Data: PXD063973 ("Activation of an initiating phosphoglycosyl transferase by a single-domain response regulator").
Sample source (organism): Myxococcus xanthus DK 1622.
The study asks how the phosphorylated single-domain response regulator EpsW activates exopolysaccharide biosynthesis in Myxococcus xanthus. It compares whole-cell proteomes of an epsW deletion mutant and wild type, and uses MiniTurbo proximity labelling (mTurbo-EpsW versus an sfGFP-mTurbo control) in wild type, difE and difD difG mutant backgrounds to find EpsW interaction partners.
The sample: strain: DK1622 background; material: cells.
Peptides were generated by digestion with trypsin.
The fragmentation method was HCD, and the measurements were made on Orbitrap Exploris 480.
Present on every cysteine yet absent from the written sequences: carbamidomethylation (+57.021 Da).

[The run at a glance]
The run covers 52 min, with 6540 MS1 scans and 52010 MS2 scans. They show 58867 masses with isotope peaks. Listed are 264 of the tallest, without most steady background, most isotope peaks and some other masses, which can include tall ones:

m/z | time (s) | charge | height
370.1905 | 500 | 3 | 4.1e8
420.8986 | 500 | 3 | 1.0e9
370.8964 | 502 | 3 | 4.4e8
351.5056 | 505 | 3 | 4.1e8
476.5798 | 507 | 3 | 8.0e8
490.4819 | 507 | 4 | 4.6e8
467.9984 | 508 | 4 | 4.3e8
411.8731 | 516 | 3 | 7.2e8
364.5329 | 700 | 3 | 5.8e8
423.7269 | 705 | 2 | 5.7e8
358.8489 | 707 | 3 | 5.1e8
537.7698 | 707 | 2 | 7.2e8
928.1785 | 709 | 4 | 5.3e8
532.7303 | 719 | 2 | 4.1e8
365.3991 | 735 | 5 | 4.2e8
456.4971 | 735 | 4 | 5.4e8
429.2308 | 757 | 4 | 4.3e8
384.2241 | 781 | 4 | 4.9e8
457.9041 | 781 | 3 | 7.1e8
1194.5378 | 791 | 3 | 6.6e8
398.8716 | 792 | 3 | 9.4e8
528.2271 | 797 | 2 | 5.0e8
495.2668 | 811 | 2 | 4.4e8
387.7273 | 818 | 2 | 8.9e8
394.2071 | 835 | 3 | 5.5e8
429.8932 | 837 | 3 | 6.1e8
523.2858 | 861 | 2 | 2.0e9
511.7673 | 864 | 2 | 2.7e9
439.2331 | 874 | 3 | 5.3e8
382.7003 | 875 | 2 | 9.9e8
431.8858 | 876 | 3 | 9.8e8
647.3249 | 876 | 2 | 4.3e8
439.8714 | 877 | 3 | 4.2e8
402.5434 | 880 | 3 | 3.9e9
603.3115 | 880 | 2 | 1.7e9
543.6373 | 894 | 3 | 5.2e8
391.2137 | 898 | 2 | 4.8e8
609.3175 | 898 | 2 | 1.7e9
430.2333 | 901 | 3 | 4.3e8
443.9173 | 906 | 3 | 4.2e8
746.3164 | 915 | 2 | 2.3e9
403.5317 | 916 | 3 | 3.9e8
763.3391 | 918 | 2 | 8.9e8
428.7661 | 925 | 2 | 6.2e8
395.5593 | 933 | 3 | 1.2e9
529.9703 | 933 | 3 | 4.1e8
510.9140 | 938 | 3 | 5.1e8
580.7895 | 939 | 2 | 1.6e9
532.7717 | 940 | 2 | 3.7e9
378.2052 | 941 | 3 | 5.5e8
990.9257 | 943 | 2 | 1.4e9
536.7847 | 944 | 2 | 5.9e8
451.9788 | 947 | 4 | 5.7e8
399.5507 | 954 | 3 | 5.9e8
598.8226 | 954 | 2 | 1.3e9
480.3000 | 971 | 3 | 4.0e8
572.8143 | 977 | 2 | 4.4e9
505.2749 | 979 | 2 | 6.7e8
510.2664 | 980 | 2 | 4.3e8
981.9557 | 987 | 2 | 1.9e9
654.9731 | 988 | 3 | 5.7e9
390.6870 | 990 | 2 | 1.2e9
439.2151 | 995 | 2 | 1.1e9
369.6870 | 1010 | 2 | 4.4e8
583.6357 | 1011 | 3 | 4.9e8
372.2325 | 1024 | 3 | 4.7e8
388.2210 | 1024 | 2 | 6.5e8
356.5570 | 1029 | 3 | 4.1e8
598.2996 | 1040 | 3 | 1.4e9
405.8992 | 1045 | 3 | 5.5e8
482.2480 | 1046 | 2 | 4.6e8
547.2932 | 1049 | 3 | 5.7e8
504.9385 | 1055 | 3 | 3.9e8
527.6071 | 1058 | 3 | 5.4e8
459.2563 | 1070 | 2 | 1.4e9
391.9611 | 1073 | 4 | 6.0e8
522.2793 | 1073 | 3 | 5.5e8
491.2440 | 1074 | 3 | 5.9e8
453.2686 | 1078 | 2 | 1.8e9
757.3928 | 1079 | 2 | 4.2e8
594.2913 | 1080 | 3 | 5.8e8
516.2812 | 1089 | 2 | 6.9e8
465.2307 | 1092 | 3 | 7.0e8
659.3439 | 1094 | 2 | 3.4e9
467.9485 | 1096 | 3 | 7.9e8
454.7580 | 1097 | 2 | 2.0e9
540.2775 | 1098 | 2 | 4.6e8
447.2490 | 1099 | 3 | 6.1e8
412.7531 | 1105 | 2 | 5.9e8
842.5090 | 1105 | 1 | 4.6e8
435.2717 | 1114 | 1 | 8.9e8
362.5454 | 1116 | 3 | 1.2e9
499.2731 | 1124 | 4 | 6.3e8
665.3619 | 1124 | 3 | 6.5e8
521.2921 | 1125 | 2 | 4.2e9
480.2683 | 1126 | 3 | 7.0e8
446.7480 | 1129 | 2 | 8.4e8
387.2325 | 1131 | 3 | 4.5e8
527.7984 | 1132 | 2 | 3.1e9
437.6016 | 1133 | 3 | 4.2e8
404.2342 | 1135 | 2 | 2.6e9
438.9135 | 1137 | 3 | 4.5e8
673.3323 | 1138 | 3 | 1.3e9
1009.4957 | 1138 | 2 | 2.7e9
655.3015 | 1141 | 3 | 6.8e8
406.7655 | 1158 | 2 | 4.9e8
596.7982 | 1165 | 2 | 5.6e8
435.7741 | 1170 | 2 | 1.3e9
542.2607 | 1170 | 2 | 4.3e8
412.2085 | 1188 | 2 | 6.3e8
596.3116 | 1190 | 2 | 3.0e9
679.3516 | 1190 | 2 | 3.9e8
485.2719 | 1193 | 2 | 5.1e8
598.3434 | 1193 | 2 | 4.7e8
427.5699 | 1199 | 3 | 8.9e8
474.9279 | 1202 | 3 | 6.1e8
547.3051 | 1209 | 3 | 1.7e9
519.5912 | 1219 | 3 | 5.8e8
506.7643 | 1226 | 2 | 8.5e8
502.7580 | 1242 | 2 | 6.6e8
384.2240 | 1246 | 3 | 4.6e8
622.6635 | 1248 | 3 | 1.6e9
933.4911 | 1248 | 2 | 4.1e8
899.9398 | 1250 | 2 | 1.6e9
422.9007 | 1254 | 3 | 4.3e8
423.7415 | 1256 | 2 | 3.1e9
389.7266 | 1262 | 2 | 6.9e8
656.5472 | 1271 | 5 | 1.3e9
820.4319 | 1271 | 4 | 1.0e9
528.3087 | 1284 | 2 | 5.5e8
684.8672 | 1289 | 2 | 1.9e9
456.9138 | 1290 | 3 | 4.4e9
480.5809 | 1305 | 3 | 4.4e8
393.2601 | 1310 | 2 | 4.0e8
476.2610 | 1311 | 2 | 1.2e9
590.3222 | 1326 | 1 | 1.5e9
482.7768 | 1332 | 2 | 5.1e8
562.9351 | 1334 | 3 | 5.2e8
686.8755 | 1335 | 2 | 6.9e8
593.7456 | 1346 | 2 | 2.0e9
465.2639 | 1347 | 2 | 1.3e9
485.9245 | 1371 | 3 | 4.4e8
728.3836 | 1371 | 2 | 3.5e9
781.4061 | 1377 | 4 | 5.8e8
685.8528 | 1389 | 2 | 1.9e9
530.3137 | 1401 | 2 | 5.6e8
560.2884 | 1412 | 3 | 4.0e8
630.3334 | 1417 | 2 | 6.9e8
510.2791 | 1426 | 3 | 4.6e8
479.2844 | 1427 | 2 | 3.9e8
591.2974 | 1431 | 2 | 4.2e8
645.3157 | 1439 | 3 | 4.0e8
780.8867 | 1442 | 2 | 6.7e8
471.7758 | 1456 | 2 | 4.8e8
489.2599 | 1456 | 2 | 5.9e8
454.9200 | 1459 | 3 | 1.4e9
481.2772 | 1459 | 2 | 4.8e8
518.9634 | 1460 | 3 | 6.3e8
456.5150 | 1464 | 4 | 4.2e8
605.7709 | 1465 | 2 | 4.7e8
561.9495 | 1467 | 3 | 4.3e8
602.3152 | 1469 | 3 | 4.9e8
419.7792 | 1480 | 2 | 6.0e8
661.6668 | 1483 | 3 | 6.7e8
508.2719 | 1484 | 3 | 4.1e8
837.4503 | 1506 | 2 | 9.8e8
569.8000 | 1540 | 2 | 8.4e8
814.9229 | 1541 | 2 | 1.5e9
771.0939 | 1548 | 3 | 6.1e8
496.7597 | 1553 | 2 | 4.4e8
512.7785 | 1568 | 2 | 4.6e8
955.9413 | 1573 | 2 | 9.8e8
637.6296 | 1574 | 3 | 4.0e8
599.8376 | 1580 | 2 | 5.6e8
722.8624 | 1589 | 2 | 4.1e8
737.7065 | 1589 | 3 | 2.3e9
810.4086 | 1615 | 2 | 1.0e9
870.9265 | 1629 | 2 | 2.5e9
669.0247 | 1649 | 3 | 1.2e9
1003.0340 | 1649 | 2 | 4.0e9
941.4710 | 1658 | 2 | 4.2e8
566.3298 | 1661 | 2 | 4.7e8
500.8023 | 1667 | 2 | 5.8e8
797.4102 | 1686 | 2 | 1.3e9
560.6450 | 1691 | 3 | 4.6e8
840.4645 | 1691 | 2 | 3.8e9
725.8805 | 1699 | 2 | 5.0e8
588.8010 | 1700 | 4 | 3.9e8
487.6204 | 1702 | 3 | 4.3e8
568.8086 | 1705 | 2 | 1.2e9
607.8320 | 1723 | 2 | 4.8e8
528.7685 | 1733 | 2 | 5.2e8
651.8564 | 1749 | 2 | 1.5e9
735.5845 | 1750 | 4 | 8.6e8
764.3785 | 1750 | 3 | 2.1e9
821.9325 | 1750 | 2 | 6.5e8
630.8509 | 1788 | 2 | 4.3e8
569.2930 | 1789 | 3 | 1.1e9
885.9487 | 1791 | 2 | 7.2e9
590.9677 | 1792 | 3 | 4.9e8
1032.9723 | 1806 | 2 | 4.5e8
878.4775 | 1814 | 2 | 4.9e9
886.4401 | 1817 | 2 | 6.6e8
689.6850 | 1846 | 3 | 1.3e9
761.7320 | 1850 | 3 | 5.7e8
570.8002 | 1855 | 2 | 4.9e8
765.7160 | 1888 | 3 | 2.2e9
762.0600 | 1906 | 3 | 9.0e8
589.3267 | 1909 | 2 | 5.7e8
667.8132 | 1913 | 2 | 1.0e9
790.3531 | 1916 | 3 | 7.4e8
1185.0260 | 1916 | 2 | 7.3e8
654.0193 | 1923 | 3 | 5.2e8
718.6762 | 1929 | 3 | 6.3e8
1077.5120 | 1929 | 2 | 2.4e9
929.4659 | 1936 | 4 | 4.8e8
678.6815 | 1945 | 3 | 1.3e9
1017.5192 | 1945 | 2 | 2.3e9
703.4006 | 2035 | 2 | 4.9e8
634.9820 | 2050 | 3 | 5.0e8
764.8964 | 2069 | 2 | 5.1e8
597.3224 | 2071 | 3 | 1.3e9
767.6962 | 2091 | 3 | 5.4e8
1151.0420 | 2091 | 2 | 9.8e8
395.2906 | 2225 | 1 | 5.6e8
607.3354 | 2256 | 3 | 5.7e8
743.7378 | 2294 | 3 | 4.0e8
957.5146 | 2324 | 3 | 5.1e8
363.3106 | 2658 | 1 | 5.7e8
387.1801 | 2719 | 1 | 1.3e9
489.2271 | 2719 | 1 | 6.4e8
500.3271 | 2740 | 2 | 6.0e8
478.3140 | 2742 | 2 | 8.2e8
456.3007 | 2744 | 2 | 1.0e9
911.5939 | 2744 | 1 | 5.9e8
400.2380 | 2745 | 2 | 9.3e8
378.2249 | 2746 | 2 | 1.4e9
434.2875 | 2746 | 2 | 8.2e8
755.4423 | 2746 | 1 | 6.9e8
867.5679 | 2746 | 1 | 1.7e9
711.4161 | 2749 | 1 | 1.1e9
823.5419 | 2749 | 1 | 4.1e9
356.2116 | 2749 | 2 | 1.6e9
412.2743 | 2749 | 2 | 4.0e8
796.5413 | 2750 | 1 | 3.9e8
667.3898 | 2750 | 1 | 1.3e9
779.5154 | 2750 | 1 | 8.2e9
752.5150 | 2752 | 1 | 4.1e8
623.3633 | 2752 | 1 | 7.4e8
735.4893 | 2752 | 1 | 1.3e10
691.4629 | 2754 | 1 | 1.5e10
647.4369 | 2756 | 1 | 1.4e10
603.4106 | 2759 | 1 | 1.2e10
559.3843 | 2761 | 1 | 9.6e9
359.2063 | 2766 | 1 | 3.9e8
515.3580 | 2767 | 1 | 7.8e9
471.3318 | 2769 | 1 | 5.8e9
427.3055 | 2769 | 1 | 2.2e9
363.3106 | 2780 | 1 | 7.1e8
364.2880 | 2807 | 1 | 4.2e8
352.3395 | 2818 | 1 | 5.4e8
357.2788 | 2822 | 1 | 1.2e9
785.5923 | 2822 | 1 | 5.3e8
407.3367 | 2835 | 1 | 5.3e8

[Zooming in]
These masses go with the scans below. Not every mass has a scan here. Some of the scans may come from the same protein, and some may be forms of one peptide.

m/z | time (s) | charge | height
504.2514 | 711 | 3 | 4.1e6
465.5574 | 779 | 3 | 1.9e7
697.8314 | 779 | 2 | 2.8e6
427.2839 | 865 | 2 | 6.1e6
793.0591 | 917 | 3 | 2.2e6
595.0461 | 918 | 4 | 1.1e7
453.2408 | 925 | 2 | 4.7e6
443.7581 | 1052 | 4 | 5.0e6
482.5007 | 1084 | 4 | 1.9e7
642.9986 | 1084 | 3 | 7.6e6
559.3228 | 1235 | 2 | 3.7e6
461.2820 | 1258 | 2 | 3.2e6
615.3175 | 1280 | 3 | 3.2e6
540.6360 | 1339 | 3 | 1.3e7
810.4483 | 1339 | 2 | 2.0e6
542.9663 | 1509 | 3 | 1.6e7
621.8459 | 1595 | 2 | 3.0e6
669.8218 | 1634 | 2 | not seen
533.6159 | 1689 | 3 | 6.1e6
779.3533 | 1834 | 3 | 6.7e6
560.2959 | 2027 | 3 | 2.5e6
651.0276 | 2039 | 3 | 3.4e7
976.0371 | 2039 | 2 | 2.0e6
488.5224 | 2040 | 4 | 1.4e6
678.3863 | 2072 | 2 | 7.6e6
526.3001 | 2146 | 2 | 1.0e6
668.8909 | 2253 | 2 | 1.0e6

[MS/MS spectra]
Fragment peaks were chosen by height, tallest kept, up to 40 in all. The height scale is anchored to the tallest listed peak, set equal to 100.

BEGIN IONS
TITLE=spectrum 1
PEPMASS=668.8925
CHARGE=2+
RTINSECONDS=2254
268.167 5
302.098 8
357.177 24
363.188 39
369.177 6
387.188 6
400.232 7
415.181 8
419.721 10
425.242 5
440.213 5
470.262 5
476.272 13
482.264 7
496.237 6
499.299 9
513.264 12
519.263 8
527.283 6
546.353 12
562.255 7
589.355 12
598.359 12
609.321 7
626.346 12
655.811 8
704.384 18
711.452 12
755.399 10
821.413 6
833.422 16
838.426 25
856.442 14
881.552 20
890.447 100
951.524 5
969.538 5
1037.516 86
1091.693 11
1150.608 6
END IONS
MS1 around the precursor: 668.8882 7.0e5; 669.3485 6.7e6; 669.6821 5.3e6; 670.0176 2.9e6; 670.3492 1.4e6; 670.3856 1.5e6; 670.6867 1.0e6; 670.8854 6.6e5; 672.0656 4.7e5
Ion assignments: y4 (400.23) | y5 (499.30) | y6 (598.36) | y7 (711.45) | y9 (881.55) | y11 (1091.69) | y11^2 (546.35)
Peptide call: MNPLGLLVVGAPR
Certainty: secure

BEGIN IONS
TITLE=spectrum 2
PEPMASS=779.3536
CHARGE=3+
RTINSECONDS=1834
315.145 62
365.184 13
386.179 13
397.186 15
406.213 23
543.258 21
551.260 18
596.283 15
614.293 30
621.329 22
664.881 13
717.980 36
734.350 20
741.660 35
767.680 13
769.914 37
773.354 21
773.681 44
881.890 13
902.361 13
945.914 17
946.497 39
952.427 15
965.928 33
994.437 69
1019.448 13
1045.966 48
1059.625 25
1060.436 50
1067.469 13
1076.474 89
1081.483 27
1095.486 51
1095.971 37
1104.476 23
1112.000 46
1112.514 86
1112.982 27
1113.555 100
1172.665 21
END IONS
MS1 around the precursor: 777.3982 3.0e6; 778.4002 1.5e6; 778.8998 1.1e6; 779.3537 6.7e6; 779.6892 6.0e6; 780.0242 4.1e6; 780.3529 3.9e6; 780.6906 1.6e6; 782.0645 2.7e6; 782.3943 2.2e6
Ion assignments: none made
Peptide call: unassigned

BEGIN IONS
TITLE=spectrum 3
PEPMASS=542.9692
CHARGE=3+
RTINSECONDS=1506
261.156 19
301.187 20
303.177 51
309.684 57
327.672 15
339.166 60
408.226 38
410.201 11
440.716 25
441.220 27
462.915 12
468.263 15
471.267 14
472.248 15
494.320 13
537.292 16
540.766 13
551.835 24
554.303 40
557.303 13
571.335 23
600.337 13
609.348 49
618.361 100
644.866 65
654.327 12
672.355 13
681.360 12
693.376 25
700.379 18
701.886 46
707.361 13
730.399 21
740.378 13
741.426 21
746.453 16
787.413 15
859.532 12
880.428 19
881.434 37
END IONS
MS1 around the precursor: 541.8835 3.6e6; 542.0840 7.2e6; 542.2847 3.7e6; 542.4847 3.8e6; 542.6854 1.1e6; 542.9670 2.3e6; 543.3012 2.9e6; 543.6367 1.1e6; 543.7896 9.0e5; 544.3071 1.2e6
Ion assignments: y3 (261.16) | y4 (408.23) | y6 (618.36) | y6^2 (309.68) | y7 (746.45) | y8 (859.53) | y9^2 (494.32) | y10^2 (551.84) | y11^2 (609.35) | y12^2 (644.87) | y13^2 (701.89) | y13^3 (468.26) | b3 (339.17) | b4 (410.20) | b8 (881.43) | b8^2 (441.22) | y11-18^2 (600.34) | y13-17^2 (693.38) | prec-17^3 (537.29)
Peptide call: [Gln->pyro-Glu]-QINADDKLKPIFGGK
Certainty: secure

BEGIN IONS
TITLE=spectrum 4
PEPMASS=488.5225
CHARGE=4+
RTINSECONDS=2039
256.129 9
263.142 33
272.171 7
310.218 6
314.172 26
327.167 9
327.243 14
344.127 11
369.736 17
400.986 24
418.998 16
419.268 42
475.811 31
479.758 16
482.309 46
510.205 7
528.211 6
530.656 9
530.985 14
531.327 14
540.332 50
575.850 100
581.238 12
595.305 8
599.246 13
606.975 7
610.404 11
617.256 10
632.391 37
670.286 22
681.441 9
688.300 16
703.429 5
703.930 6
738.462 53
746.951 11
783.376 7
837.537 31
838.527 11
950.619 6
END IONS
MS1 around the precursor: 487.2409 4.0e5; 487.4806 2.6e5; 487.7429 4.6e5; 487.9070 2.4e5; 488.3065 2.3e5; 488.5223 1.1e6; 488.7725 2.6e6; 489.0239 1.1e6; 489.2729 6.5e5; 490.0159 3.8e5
Ion assignments: y2 (272.17) | y4 (482.31) | y5 (610.40) | y6 (681.44) | y7 (738.46) | y7^2 (369.74) | y8 (837.54) | y8^2 (419.27) | y9 (950.62) | y9^2 (475.81) | y10^2 (540.33) | y11^2 (575.85) | y12^2 (632.39) | y14^2 (703.43) | y15^2 (746.95) | y16^3 (530.66) | b6 (617.26) | b7 (688.30) | y10-18^2 (531.33) | b3-18 (344.13) | b5-18 (528.21) | b6-18 (599.25) | b7-18 (670.29) | b8-18 (783.38) | internal PSA (256.13) | internal LAE (314.17) | internal PSAA (327.17) | y16^3+i (530.99) | y14^2+i (703.93)
Peptide call: EMTPSAALAEIVGAKPLPR
Certainty: secure

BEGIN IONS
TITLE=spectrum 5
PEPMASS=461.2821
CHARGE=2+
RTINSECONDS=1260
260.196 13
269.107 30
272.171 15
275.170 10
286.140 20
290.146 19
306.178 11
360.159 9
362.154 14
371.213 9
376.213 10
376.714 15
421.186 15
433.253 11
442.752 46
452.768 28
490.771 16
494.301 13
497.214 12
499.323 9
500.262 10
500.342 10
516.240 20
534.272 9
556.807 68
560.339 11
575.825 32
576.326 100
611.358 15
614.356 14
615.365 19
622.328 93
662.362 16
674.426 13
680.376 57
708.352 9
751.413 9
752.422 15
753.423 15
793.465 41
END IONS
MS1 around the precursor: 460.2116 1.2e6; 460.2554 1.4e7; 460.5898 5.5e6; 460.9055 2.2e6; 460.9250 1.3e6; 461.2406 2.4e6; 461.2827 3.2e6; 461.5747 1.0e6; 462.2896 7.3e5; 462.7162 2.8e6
Ion assignments: y2 (260.20) | y4 (494.30) | y5 (680.38) | y6 (793.47) | b5 (662.36) | prec-17^2 (452.77)
Peptide call: KLWAYIK
Certainty: probable

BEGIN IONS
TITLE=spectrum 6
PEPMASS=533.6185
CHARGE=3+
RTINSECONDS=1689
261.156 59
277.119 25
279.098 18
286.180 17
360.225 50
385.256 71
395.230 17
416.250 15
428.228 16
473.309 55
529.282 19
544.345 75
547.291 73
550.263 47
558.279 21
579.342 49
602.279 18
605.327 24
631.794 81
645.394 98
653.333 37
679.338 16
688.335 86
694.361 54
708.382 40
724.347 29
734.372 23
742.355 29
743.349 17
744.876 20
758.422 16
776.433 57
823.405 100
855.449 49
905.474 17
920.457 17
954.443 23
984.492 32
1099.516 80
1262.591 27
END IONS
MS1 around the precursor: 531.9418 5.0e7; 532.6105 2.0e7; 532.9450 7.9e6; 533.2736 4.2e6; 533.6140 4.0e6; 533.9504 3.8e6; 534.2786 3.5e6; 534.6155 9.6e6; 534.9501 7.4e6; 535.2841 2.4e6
Ion assignments: y2 (261.16) | y3 (360.23) | y4 (473.31) | y5 (544.35) | y6 (645.39) | y7 (776.43) | y8 (905.47) | b4 (416.25) | b5 (547.29) | b6 (694.36) | b7 (823.41) | b8 (954.44) | y7-18 (758.42) | b5-18 (529.28) | internal FE (277.12)
Peptide call: KSVTMFEMTALVNK
Certainty: probable

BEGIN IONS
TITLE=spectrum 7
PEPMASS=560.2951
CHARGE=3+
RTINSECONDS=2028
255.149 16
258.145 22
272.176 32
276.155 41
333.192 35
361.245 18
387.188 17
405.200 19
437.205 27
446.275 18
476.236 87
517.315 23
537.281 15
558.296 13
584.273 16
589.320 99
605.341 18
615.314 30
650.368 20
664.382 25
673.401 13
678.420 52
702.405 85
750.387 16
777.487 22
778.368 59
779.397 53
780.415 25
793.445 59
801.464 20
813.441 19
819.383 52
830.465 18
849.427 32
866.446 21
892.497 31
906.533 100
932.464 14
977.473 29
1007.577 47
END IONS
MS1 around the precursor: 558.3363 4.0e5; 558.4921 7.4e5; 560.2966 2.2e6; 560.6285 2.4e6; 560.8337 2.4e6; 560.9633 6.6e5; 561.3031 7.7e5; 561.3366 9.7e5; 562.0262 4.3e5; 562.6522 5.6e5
Ion assignments: y2 (276.16) | y3 (405.20) | y4 (476.24) | y5 (589.32) | y6 (702.41) | y7 (830.47) | b5 (558.30) | b6 (615.31) | b7 (778.37) | b8 (849.43) | b9 (977.47) | y2-18 (258.15) | y3-18 (387.19) | y7-17 (813.44) | a7 (750.39)
Peptide call: APIFEGYAQLIAEEK
Certainty: secure
Likely co-fragmented peptide: LTLDGFILTK/2 at m/z 560.83, with y3 (361.25) | y6 (678.42) | y7 (793.45) | y8 (906.53) | y9 (1007.58)

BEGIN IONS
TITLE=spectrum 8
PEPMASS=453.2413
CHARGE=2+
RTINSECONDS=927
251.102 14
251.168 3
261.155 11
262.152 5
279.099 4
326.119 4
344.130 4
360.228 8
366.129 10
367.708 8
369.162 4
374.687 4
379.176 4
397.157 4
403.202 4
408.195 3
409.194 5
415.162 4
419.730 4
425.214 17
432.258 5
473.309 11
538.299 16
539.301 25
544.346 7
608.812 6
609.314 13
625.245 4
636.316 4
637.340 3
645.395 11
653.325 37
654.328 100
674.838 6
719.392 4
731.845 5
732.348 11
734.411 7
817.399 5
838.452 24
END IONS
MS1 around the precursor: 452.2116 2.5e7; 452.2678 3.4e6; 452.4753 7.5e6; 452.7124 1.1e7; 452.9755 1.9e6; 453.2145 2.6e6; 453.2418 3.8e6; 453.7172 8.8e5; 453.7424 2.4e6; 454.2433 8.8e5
Relative to scan 6, this peptide measures about 693.37 Da lighter. Shared peaks include scan 6's y2, y3, y4, y5 and y6.
Ion assignments: y2 (261.16) | y3 (360.23) | y4 (473.31) | y5 (544.35) | y6 (645.40) | b3-18 (344.13) | b4-18 (415.16)
Peptide call: EMTALVNK
Certainty: probable

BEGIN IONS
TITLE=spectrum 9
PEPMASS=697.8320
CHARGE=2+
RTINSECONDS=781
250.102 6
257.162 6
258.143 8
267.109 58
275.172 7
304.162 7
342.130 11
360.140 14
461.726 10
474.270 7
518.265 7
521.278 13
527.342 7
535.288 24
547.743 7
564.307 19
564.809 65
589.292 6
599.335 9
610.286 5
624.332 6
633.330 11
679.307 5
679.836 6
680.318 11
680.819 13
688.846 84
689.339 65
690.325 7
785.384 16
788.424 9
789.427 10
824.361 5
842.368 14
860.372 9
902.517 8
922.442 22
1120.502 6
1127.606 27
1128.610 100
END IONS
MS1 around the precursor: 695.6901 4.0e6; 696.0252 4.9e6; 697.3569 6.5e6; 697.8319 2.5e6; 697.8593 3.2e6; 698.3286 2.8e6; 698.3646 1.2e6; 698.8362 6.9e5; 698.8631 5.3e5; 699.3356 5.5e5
Ion assignments: y2 (275.17) | y4 (535.29) | y6 (785.38) | y7 (922.44) | y7^2 (461.73) | y8^2 (518.27) | b3 (360.14) | b5 (610.29) | b7 (860.37) | b9 (1120.50) | y2-18 (257.16) | y2-17 (258.14) | b3-18 (342.13) | b6-18 (679.31) | b7-18 (842.37)
Peptide call: ETEIHSYPYQK
Certainty: secure
Likely co-fragmented peptide: EHPEIAKDIEGR/2 at m/z 697.36, with b2 (267.11) | y4 (474.27) | y5 (589.29) | y7 (788.42) | y10 (1127.61)

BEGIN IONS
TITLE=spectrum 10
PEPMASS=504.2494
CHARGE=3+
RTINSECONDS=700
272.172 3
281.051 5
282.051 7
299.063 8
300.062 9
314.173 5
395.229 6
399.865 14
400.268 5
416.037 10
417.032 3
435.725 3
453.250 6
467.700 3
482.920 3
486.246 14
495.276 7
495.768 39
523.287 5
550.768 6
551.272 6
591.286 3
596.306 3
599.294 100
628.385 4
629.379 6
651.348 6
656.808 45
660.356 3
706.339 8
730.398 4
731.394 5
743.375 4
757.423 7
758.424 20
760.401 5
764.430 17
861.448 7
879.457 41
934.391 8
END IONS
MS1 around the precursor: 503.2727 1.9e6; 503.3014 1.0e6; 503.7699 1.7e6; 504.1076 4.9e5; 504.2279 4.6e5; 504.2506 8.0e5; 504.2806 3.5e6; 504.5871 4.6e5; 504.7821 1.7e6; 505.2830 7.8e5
Ion assignments: y8^2 (435.73) | y9^2 (486.25) | y10^2 (550.77) | y11^2 (599.29) | y11^3 (399.87) | y12^2 (656.81) | y13^2 (706.34) | b3 (314.17) | y10^2+i (551.27)
Peptide call: VVDPETGRPCAPGR
Certainty: probable
Likely co-fragmented peptide: KDLQQFTK/2 at m/z 504.28, with y3 (395.23) | y4 (523.29) | y5 (651.35) | b6 (760.40) | y6 (764.43) | b7 (861.45) | y7 (879.46)

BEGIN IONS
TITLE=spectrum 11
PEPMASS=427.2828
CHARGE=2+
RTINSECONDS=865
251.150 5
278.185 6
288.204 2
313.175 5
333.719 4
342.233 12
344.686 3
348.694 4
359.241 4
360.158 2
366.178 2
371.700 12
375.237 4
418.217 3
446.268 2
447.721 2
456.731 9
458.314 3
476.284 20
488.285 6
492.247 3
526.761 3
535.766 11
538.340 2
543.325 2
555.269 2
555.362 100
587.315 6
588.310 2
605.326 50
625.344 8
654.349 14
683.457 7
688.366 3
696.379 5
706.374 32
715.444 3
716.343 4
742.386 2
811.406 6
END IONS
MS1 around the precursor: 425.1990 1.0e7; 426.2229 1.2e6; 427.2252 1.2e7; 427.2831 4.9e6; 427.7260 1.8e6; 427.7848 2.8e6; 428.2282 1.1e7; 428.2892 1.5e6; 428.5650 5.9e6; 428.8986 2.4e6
Ion assignments: y2 (288.20) | y3 (359.24) | y4 (458.31) | y5 (555.36) | y5^2 (278.19) | y6 (683.46) | y6^2 (342.23) | y5-17 (538.34) | y6-17^2 (333.72)
Peptide call: GLKPVAIR
Certainty: secure
Likely co-fragmented peptide: LVSATDAHLEAR/3 at m/z 428.23, with y4 (488.29) | y5 (625.34) | y6 (696.38) | y7 (811.41)

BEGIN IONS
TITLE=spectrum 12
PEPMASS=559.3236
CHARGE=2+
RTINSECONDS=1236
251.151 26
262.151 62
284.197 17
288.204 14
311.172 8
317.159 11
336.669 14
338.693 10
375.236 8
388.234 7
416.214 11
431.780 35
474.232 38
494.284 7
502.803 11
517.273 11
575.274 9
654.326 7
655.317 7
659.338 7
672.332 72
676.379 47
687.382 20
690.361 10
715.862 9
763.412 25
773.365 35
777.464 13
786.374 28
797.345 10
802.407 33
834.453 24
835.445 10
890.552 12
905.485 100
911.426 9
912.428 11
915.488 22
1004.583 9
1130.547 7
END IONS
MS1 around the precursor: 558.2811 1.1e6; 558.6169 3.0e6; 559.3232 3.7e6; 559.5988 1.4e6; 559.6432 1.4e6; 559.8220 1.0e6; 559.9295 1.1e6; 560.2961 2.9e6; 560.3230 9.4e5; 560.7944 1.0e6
Ion assignments: y6 (676.38) | y6^2 (338.69) | y7 (763.41) | y8 (834.45) | y9 (905.49) | b3 (284.20)
Peptide call: VIAASPGALYR
Certainty: probable
Likely co-fragmented peptide: HLLKDLGINPTPDSR/3 at m/z 559.31, with b2 (251.15) | y2 (262.15) | y4 (474.23) | y6 (672.33) | b7 (777.46) | y7 (786.37) | b8 (890.55) | b9 (1004.58)

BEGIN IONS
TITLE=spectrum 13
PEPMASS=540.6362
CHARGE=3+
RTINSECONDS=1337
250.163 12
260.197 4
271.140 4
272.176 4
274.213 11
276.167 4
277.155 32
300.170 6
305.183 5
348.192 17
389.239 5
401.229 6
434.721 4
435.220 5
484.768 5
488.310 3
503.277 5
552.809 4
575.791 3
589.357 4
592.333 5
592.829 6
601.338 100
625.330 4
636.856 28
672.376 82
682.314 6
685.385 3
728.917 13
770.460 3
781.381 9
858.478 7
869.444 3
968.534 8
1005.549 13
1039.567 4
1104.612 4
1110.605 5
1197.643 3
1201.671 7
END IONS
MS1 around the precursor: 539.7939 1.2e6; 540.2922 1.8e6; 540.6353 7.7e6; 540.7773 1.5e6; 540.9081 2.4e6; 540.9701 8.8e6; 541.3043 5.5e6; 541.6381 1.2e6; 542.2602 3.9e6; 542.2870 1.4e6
Ion assignments: y3 (305.18) | y8^2 (401.23) | y9 (858.48) | y10 (1005.55) | y10^2 (503.28) | y11 (1104.61) | y11^2 (552.81) | y12 (1201.67) | y12^2 (601.34) | y13^2 (636.86) | y14^2 (672.38) | y15^2 (728.92) | b2 (277.16) | b3 (348.19) | y12-18^2 (592.33) | y12-17^2 (592.83)
Peptide call: YLAAPVFGRPTAAASK
Certainty: secure

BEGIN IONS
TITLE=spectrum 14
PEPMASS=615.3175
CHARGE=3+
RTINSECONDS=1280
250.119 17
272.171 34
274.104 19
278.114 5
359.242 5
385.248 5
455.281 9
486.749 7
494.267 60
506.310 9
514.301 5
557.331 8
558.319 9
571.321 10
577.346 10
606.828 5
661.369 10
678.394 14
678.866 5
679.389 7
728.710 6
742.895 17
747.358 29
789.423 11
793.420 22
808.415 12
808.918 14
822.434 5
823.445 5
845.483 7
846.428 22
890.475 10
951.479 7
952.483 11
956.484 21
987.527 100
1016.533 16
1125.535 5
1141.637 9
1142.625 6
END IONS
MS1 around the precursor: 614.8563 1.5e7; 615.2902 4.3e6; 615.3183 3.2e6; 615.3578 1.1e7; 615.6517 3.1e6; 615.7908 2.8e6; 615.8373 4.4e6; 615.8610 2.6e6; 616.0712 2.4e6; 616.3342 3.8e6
Ion assignments: y8 (845.48) | y11 (1141.64) | y11^2 (571.32) | y13^2 (678.87) | y15^2 (742.90) | y16^2 (808.42) | y16^2+i (808.92)
Peptide call: DIMGATNPAQAAEGTIRK
Certainty: probable
Likely co-fragmented peptide: LKPTQFLEPR/2 at m/z 614.86, with y2 (272.17) | y4 (514.30) | y5 (661.37) | y6 (789.42) | y7 (890.48) | y8 (987.53)

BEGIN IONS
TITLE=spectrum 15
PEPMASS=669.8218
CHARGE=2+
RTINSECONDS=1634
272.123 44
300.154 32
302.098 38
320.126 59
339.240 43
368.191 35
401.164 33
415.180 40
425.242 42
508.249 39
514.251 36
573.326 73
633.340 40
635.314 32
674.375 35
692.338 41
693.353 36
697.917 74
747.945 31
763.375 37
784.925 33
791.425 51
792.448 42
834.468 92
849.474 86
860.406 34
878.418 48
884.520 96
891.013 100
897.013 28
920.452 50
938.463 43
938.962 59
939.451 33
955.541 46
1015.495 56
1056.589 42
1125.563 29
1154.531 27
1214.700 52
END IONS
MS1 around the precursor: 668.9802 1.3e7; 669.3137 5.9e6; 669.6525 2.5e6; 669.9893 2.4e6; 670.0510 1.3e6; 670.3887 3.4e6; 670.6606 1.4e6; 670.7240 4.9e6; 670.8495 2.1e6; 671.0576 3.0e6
Ion assignments: y6 (692.34) | y8 (920.45) | b3 (320.13)
Peptide call: FGDVEVEIMSGR
Certainty: probable

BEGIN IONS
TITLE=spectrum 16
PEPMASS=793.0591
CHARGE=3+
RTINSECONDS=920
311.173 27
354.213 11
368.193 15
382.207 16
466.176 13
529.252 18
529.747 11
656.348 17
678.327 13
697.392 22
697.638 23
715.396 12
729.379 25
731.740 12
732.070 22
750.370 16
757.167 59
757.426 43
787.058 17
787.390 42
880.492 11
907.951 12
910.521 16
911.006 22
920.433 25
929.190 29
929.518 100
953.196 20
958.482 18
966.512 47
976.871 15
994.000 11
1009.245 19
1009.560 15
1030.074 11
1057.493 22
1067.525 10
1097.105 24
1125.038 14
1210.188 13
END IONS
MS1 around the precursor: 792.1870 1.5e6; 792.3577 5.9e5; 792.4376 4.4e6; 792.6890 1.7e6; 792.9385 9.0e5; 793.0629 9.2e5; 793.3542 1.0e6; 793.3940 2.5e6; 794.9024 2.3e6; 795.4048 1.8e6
Ion assignments: y9 (920.43) | y10 (1057.49) | y10^2 (529.25) | y14^2 (750.37) | y17^2 (907.95) | y18^2 (958.48) | y19^2 (994.00) | y20^2 (1067.53) | y21^2 (1125.04) | b7^2 (382.21) | b13^2 (729.38) | prec-18^3 (787.06) | prec-17^3 (787.39)
Peptide call: KDFATSIDKNTVHGSDSLENAK
Certainty: probable

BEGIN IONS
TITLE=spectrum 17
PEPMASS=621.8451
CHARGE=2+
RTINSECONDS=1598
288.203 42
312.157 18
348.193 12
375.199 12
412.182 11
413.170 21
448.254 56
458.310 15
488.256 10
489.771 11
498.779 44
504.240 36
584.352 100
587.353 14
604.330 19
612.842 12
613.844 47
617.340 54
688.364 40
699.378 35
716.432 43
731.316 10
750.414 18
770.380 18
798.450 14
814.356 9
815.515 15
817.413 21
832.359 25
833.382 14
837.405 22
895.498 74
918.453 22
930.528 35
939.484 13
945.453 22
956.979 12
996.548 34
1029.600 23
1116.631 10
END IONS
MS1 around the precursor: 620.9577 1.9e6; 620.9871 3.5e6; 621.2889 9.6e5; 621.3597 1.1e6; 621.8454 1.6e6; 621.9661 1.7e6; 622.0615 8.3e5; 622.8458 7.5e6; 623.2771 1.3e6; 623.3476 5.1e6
Ion assignments: y6 (584.35) | y7 (699.38) | y8 (798.45) | y9 (895.50) | y9^2 (448.25) | y10 (996.55) | y10^2 (498.78) | b3 (348.19) | y10-18^2 (489.77) | prec-18^2 (612.84) | internal PVD (312.16)
Peptide call: FVTPVDPGALAR
Certainty: probable

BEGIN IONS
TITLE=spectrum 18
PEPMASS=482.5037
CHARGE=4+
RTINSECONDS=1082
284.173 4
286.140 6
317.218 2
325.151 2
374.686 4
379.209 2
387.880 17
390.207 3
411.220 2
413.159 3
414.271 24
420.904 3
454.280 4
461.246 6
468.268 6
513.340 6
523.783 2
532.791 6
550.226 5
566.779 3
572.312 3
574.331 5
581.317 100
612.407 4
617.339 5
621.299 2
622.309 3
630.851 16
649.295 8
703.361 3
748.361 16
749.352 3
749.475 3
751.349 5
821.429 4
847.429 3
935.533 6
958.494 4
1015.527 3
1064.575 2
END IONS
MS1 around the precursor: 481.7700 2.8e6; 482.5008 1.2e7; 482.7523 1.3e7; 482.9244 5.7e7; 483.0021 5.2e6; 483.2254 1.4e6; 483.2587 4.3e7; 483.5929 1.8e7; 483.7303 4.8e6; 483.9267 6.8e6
Ion assignments: y2 (284.17) | y4 (454.28) | y5 (617.34) | y7 (821.43) | y7^2 (411.22) | b3 (379.21) | y10-17^2 (566.78)
Peptide call: LQHLSQAQAEGFYAVHK
Certainty: probable
Likely co-fragmented peptide: GEVPEGEHVVPLGK/3 at m/z 482.92, with b3 (286.14) | y3 (317.22) | y4 (414.27) | y5 (513.34) | y6 (612.41) | y9 (935.53) | y10 (1064.58)

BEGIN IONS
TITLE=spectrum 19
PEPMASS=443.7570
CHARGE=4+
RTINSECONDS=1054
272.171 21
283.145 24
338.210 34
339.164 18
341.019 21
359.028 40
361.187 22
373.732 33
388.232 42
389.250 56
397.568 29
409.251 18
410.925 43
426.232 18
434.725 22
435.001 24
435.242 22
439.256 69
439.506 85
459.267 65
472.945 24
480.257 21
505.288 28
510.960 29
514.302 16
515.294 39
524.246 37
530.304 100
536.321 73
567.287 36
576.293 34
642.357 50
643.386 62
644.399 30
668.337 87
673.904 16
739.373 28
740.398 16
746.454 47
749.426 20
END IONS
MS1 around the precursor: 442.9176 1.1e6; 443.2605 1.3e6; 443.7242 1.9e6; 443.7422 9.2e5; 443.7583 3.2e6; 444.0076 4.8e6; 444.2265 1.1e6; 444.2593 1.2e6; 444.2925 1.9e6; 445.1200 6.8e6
Ion assignments: y4 (389.25) | y5 (536.32) | y7 (746.45) | y7^2 (373.73) | y11^3 (410.93) | y13^3 (472.95) | y14^3 (510.96) | b3-17 (339.16) | b5-18 (524.25) | b14-18^2 (740.40) | prec-18^4 (439.26) | prec-18^4+i (439.51)
Peptide call: QINADDKLKPIFGGKK
Certainty: probable
Likely co-fragmented peptide: FATSFTGR/2 at m/z 443.72, with y4 (480.26) | y5 (567.29) | y6 (668.34) | y7 (739.37)

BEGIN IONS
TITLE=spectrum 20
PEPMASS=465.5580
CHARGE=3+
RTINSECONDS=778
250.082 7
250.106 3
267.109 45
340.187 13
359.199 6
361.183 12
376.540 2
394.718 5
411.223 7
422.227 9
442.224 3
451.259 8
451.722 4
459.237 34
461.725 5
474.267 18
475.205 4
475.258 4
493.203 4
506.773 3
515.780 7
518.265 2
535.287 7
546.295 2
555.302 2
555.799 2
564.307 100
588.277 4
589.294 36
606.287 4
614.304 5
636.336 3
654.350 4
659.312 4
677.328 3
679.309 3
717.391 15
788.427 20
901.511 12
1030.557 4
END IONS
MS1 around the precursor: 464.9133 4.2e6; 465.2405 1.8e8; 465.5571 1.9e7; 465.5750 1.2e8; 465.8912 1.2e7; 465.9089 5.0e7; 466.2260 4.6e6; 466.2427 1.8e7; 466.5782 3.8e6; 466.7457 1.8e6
Same neutral mass as scan 9, at another charge and at about the same time. Recurring here: scan 9's y4, y7^2 and y8^2.
Ion assignments: y4 (535.29) | y7^2 (461.73) | y8^2 (518.27) | b6-18 (679.31)
Peptide call: ETEIHSYPYQK
Certainty: probable
Likely co-fragmented peptide: EHPEIAKDIEGR/3 at m/z 465.24, with b2 (267.11) | y3 (361.18) | y4 (474.27) | b4 (493.20) | y5 (589.29) | b5 (606.29) | b6 (677.33) | y6 (717.39) | y7 (788.43) | y8 (901.51) | y9 (1030.56)

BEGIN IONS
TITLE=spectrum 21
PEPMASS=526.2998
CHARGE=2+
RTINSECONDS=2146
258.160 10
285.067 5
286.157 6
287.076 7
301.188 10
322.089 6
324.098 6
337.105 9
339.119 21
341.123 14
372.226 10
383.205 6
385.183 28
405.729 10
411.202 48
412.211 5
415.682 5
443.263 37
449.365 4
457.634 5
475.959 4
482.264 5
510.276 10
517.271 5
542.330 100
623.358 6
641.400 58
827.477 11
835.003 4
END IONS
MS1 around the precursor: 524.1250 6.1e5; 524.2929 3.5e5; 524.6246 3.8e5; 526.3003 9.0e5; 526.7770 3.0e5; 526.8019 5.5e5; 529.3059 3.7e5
Ion assignments: y3 (301.19) | y4 (372.23) | y5 (443.26) | y6 (542.33) | y7 (641.40) | y8 (827.48) | b3 (411.20) | b4 (510.28) | y8-17^2 (405.73) | a3 (383.21) | internal WV-28 (258.16) | internal WV (286.16)
Peptide call: [Gln->pyro-Glu]-QLWVVAAGPK
Certainty: secure

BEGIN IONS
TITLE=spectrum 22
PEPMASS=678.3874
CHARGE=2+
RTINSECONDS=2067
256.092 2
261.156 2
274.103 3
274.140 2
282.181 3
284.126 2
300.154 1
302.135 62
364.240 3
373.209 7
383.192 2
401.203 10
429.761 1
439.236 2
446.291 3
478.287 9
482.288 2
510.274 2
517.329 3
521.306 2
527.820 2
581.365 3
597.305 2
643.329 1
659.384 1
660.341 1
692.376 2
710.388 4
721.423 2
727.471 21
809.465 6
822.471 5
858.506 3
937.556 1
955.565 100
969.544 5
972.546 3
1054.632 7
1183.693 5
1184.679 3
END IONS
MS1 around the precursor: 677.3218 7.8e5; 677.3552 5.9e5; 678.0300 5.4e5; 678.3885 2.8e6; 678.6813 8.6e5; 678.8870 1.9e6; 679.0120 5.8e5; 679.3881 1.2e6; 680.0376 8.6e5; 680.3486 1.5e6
Ion assignments: y7 (727.47) | y7^2 (364.24) | y8 (858.51) | y8^2 (429.76) | y9 (955.57) | y9^2 (478.29) | y10 (1054.63) | y10^2 (527.82) | b3 (302.14) | b4 (401.20) | y9-18 (937.56) | b3-18 (284.13) | b4-18 (383.19) | a3 (274.14) | a4 (373.21) | internal PLA (282.18) | internal AEV (300.15) | internal PMPL (439.24) | internal PMPLA (510.27) | internal PLASLV (581.37) | internal PMPLAS (597.31)
Peptide call: TAEVPMPLASLVK
Certainty: probable

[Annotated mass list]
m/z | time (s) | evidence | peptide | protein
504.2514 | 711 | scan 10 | VVDPETGRPCAPGR | Nonribosomal peptide synthetase (Q1D591)
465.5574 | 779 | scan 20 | ETEIHSYPYQK | ndk
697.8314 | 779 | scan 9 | ETEIHSYPYQK | ndk
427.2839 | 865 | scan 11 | GLKPVAIR | ndk
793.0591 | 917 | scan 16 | KDFATSIDKNTVHGSDSLENAK | ndk
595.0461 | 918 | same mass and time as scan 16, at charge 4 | KDFATSIDKNTVHGSDSLENAK | ndk
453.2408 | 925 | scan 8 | EMTALVNK | DNA topoisomerase domain protein (Q1DC39)
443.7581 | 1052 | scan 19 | QINADDKLKPIFGGKK | DNA topoisomerase domain protein (Q1DC39)
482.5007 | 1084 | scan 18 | LQHLSQAQAEGFYAVHK | ndk
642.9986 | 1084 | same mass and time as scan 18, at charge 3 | LQHLSQAQAEGFYAVHK | ndk
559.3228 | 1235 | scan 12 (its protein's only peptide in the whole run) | VIAASPGALYR | Aha1 domain family protein (Q1D6Y5) (rests on one peptide)
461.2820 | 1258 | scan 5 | KLWAYIK | DNA topoisomerase domain protein (Q1DC39)
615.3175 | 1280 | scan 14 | DIMGATNPAQAAEGTIRK | ndk
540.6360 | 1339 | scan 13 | YLAAPVFGRPTAAASK | 3-hydroxyisobutyrate dehydrogenase family protein (Q1D363)
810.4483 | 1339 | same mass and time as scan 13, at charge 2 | YLAAPVFGRPTAAASK | 3-hydroxyisobutyrate dehydrogenase family protein (Q1D363)
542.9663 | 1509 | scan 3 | [Gln->pyro-Glu]-QINADDKLKPIFGGK | DNA topoisomerase domain protein (Q1DC39)
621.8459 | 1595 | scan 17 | FVTPVDPGALAR | Nonribosomal peptide synthetase (Q1D591)
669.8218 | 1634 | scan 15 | FGDVEVEIMSGR | JmjC domain protein (Q1DDR6)
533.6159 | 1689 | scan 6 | KSVTMFEMTALVNK | DNA topoisomerase domain protein (Q1DC39)
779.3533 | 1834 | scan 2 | unknown | -
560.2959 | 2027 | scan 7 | APIFEGYAQLIAEEK | 3-hydroxyisobutyrate dehydrogenase family protein (Q1D363)
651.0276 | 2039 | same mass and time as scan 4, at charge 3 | EMTPSAALAEIVGAKPLPR | DNA topoisomerase domain protein (Q1DC39)
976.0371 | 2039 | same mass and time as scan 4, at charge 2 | EMTPSAALAEIVGAKPLPR | DNA topoisomerase domain protein (Q1DC39)
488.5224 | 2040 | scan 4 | EMTPSAALAEIVGAKPLPR | DNA topoisomerase domain protein (Q1DC39)
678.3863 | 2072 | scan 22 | TAEVPMPLASLVK | 3-hydroxyisobutyrate dehydrogenase family protein (Q1D363)
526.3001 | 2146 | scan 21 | [Gln->pyro-Glu]-QLWVVAAGPK | 3-hydroxyisobutyrate dehydrogenase family protein (Q1D363)
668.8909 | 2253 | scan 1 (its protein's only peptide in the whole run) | MNPLGLLVVGAPR | protein-glutamate methylesterase (Q1DEE1) (rests on one peptide)

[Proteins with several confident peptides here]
- Scans 3, 4, 5, 6, 8 and 19: 6 peptides of DNA topoisomerase domain protein (MXAN_1532, Q1DC39). These scans cover residues 32-50, 56-62 and 74-102 of its 105 residues.
- Scans 7, 13, 21 and 22: 4 peptides of 3-hydroxyisobutyrate dehydrogenase family protein (MXAN_4748, Q1D363). These scans cover residues 115-140, 213-227 and 251-263 of its 296 residues.
- Scans 9, 11, 14, 16, 18 and 20: 5 peptides of Nucleoside diphosphate kinase (ndk, Q1D6I7). These scans cover residues 31-55, 88-126 and 135-145 of its 145 residues.
- Scans 10 and 17: 2 peptides of Nonribosomal peptide synthetase (MXAN_4002, Q1D591). These scans cover residues 395-408 and 729-740 of its 1777 residues.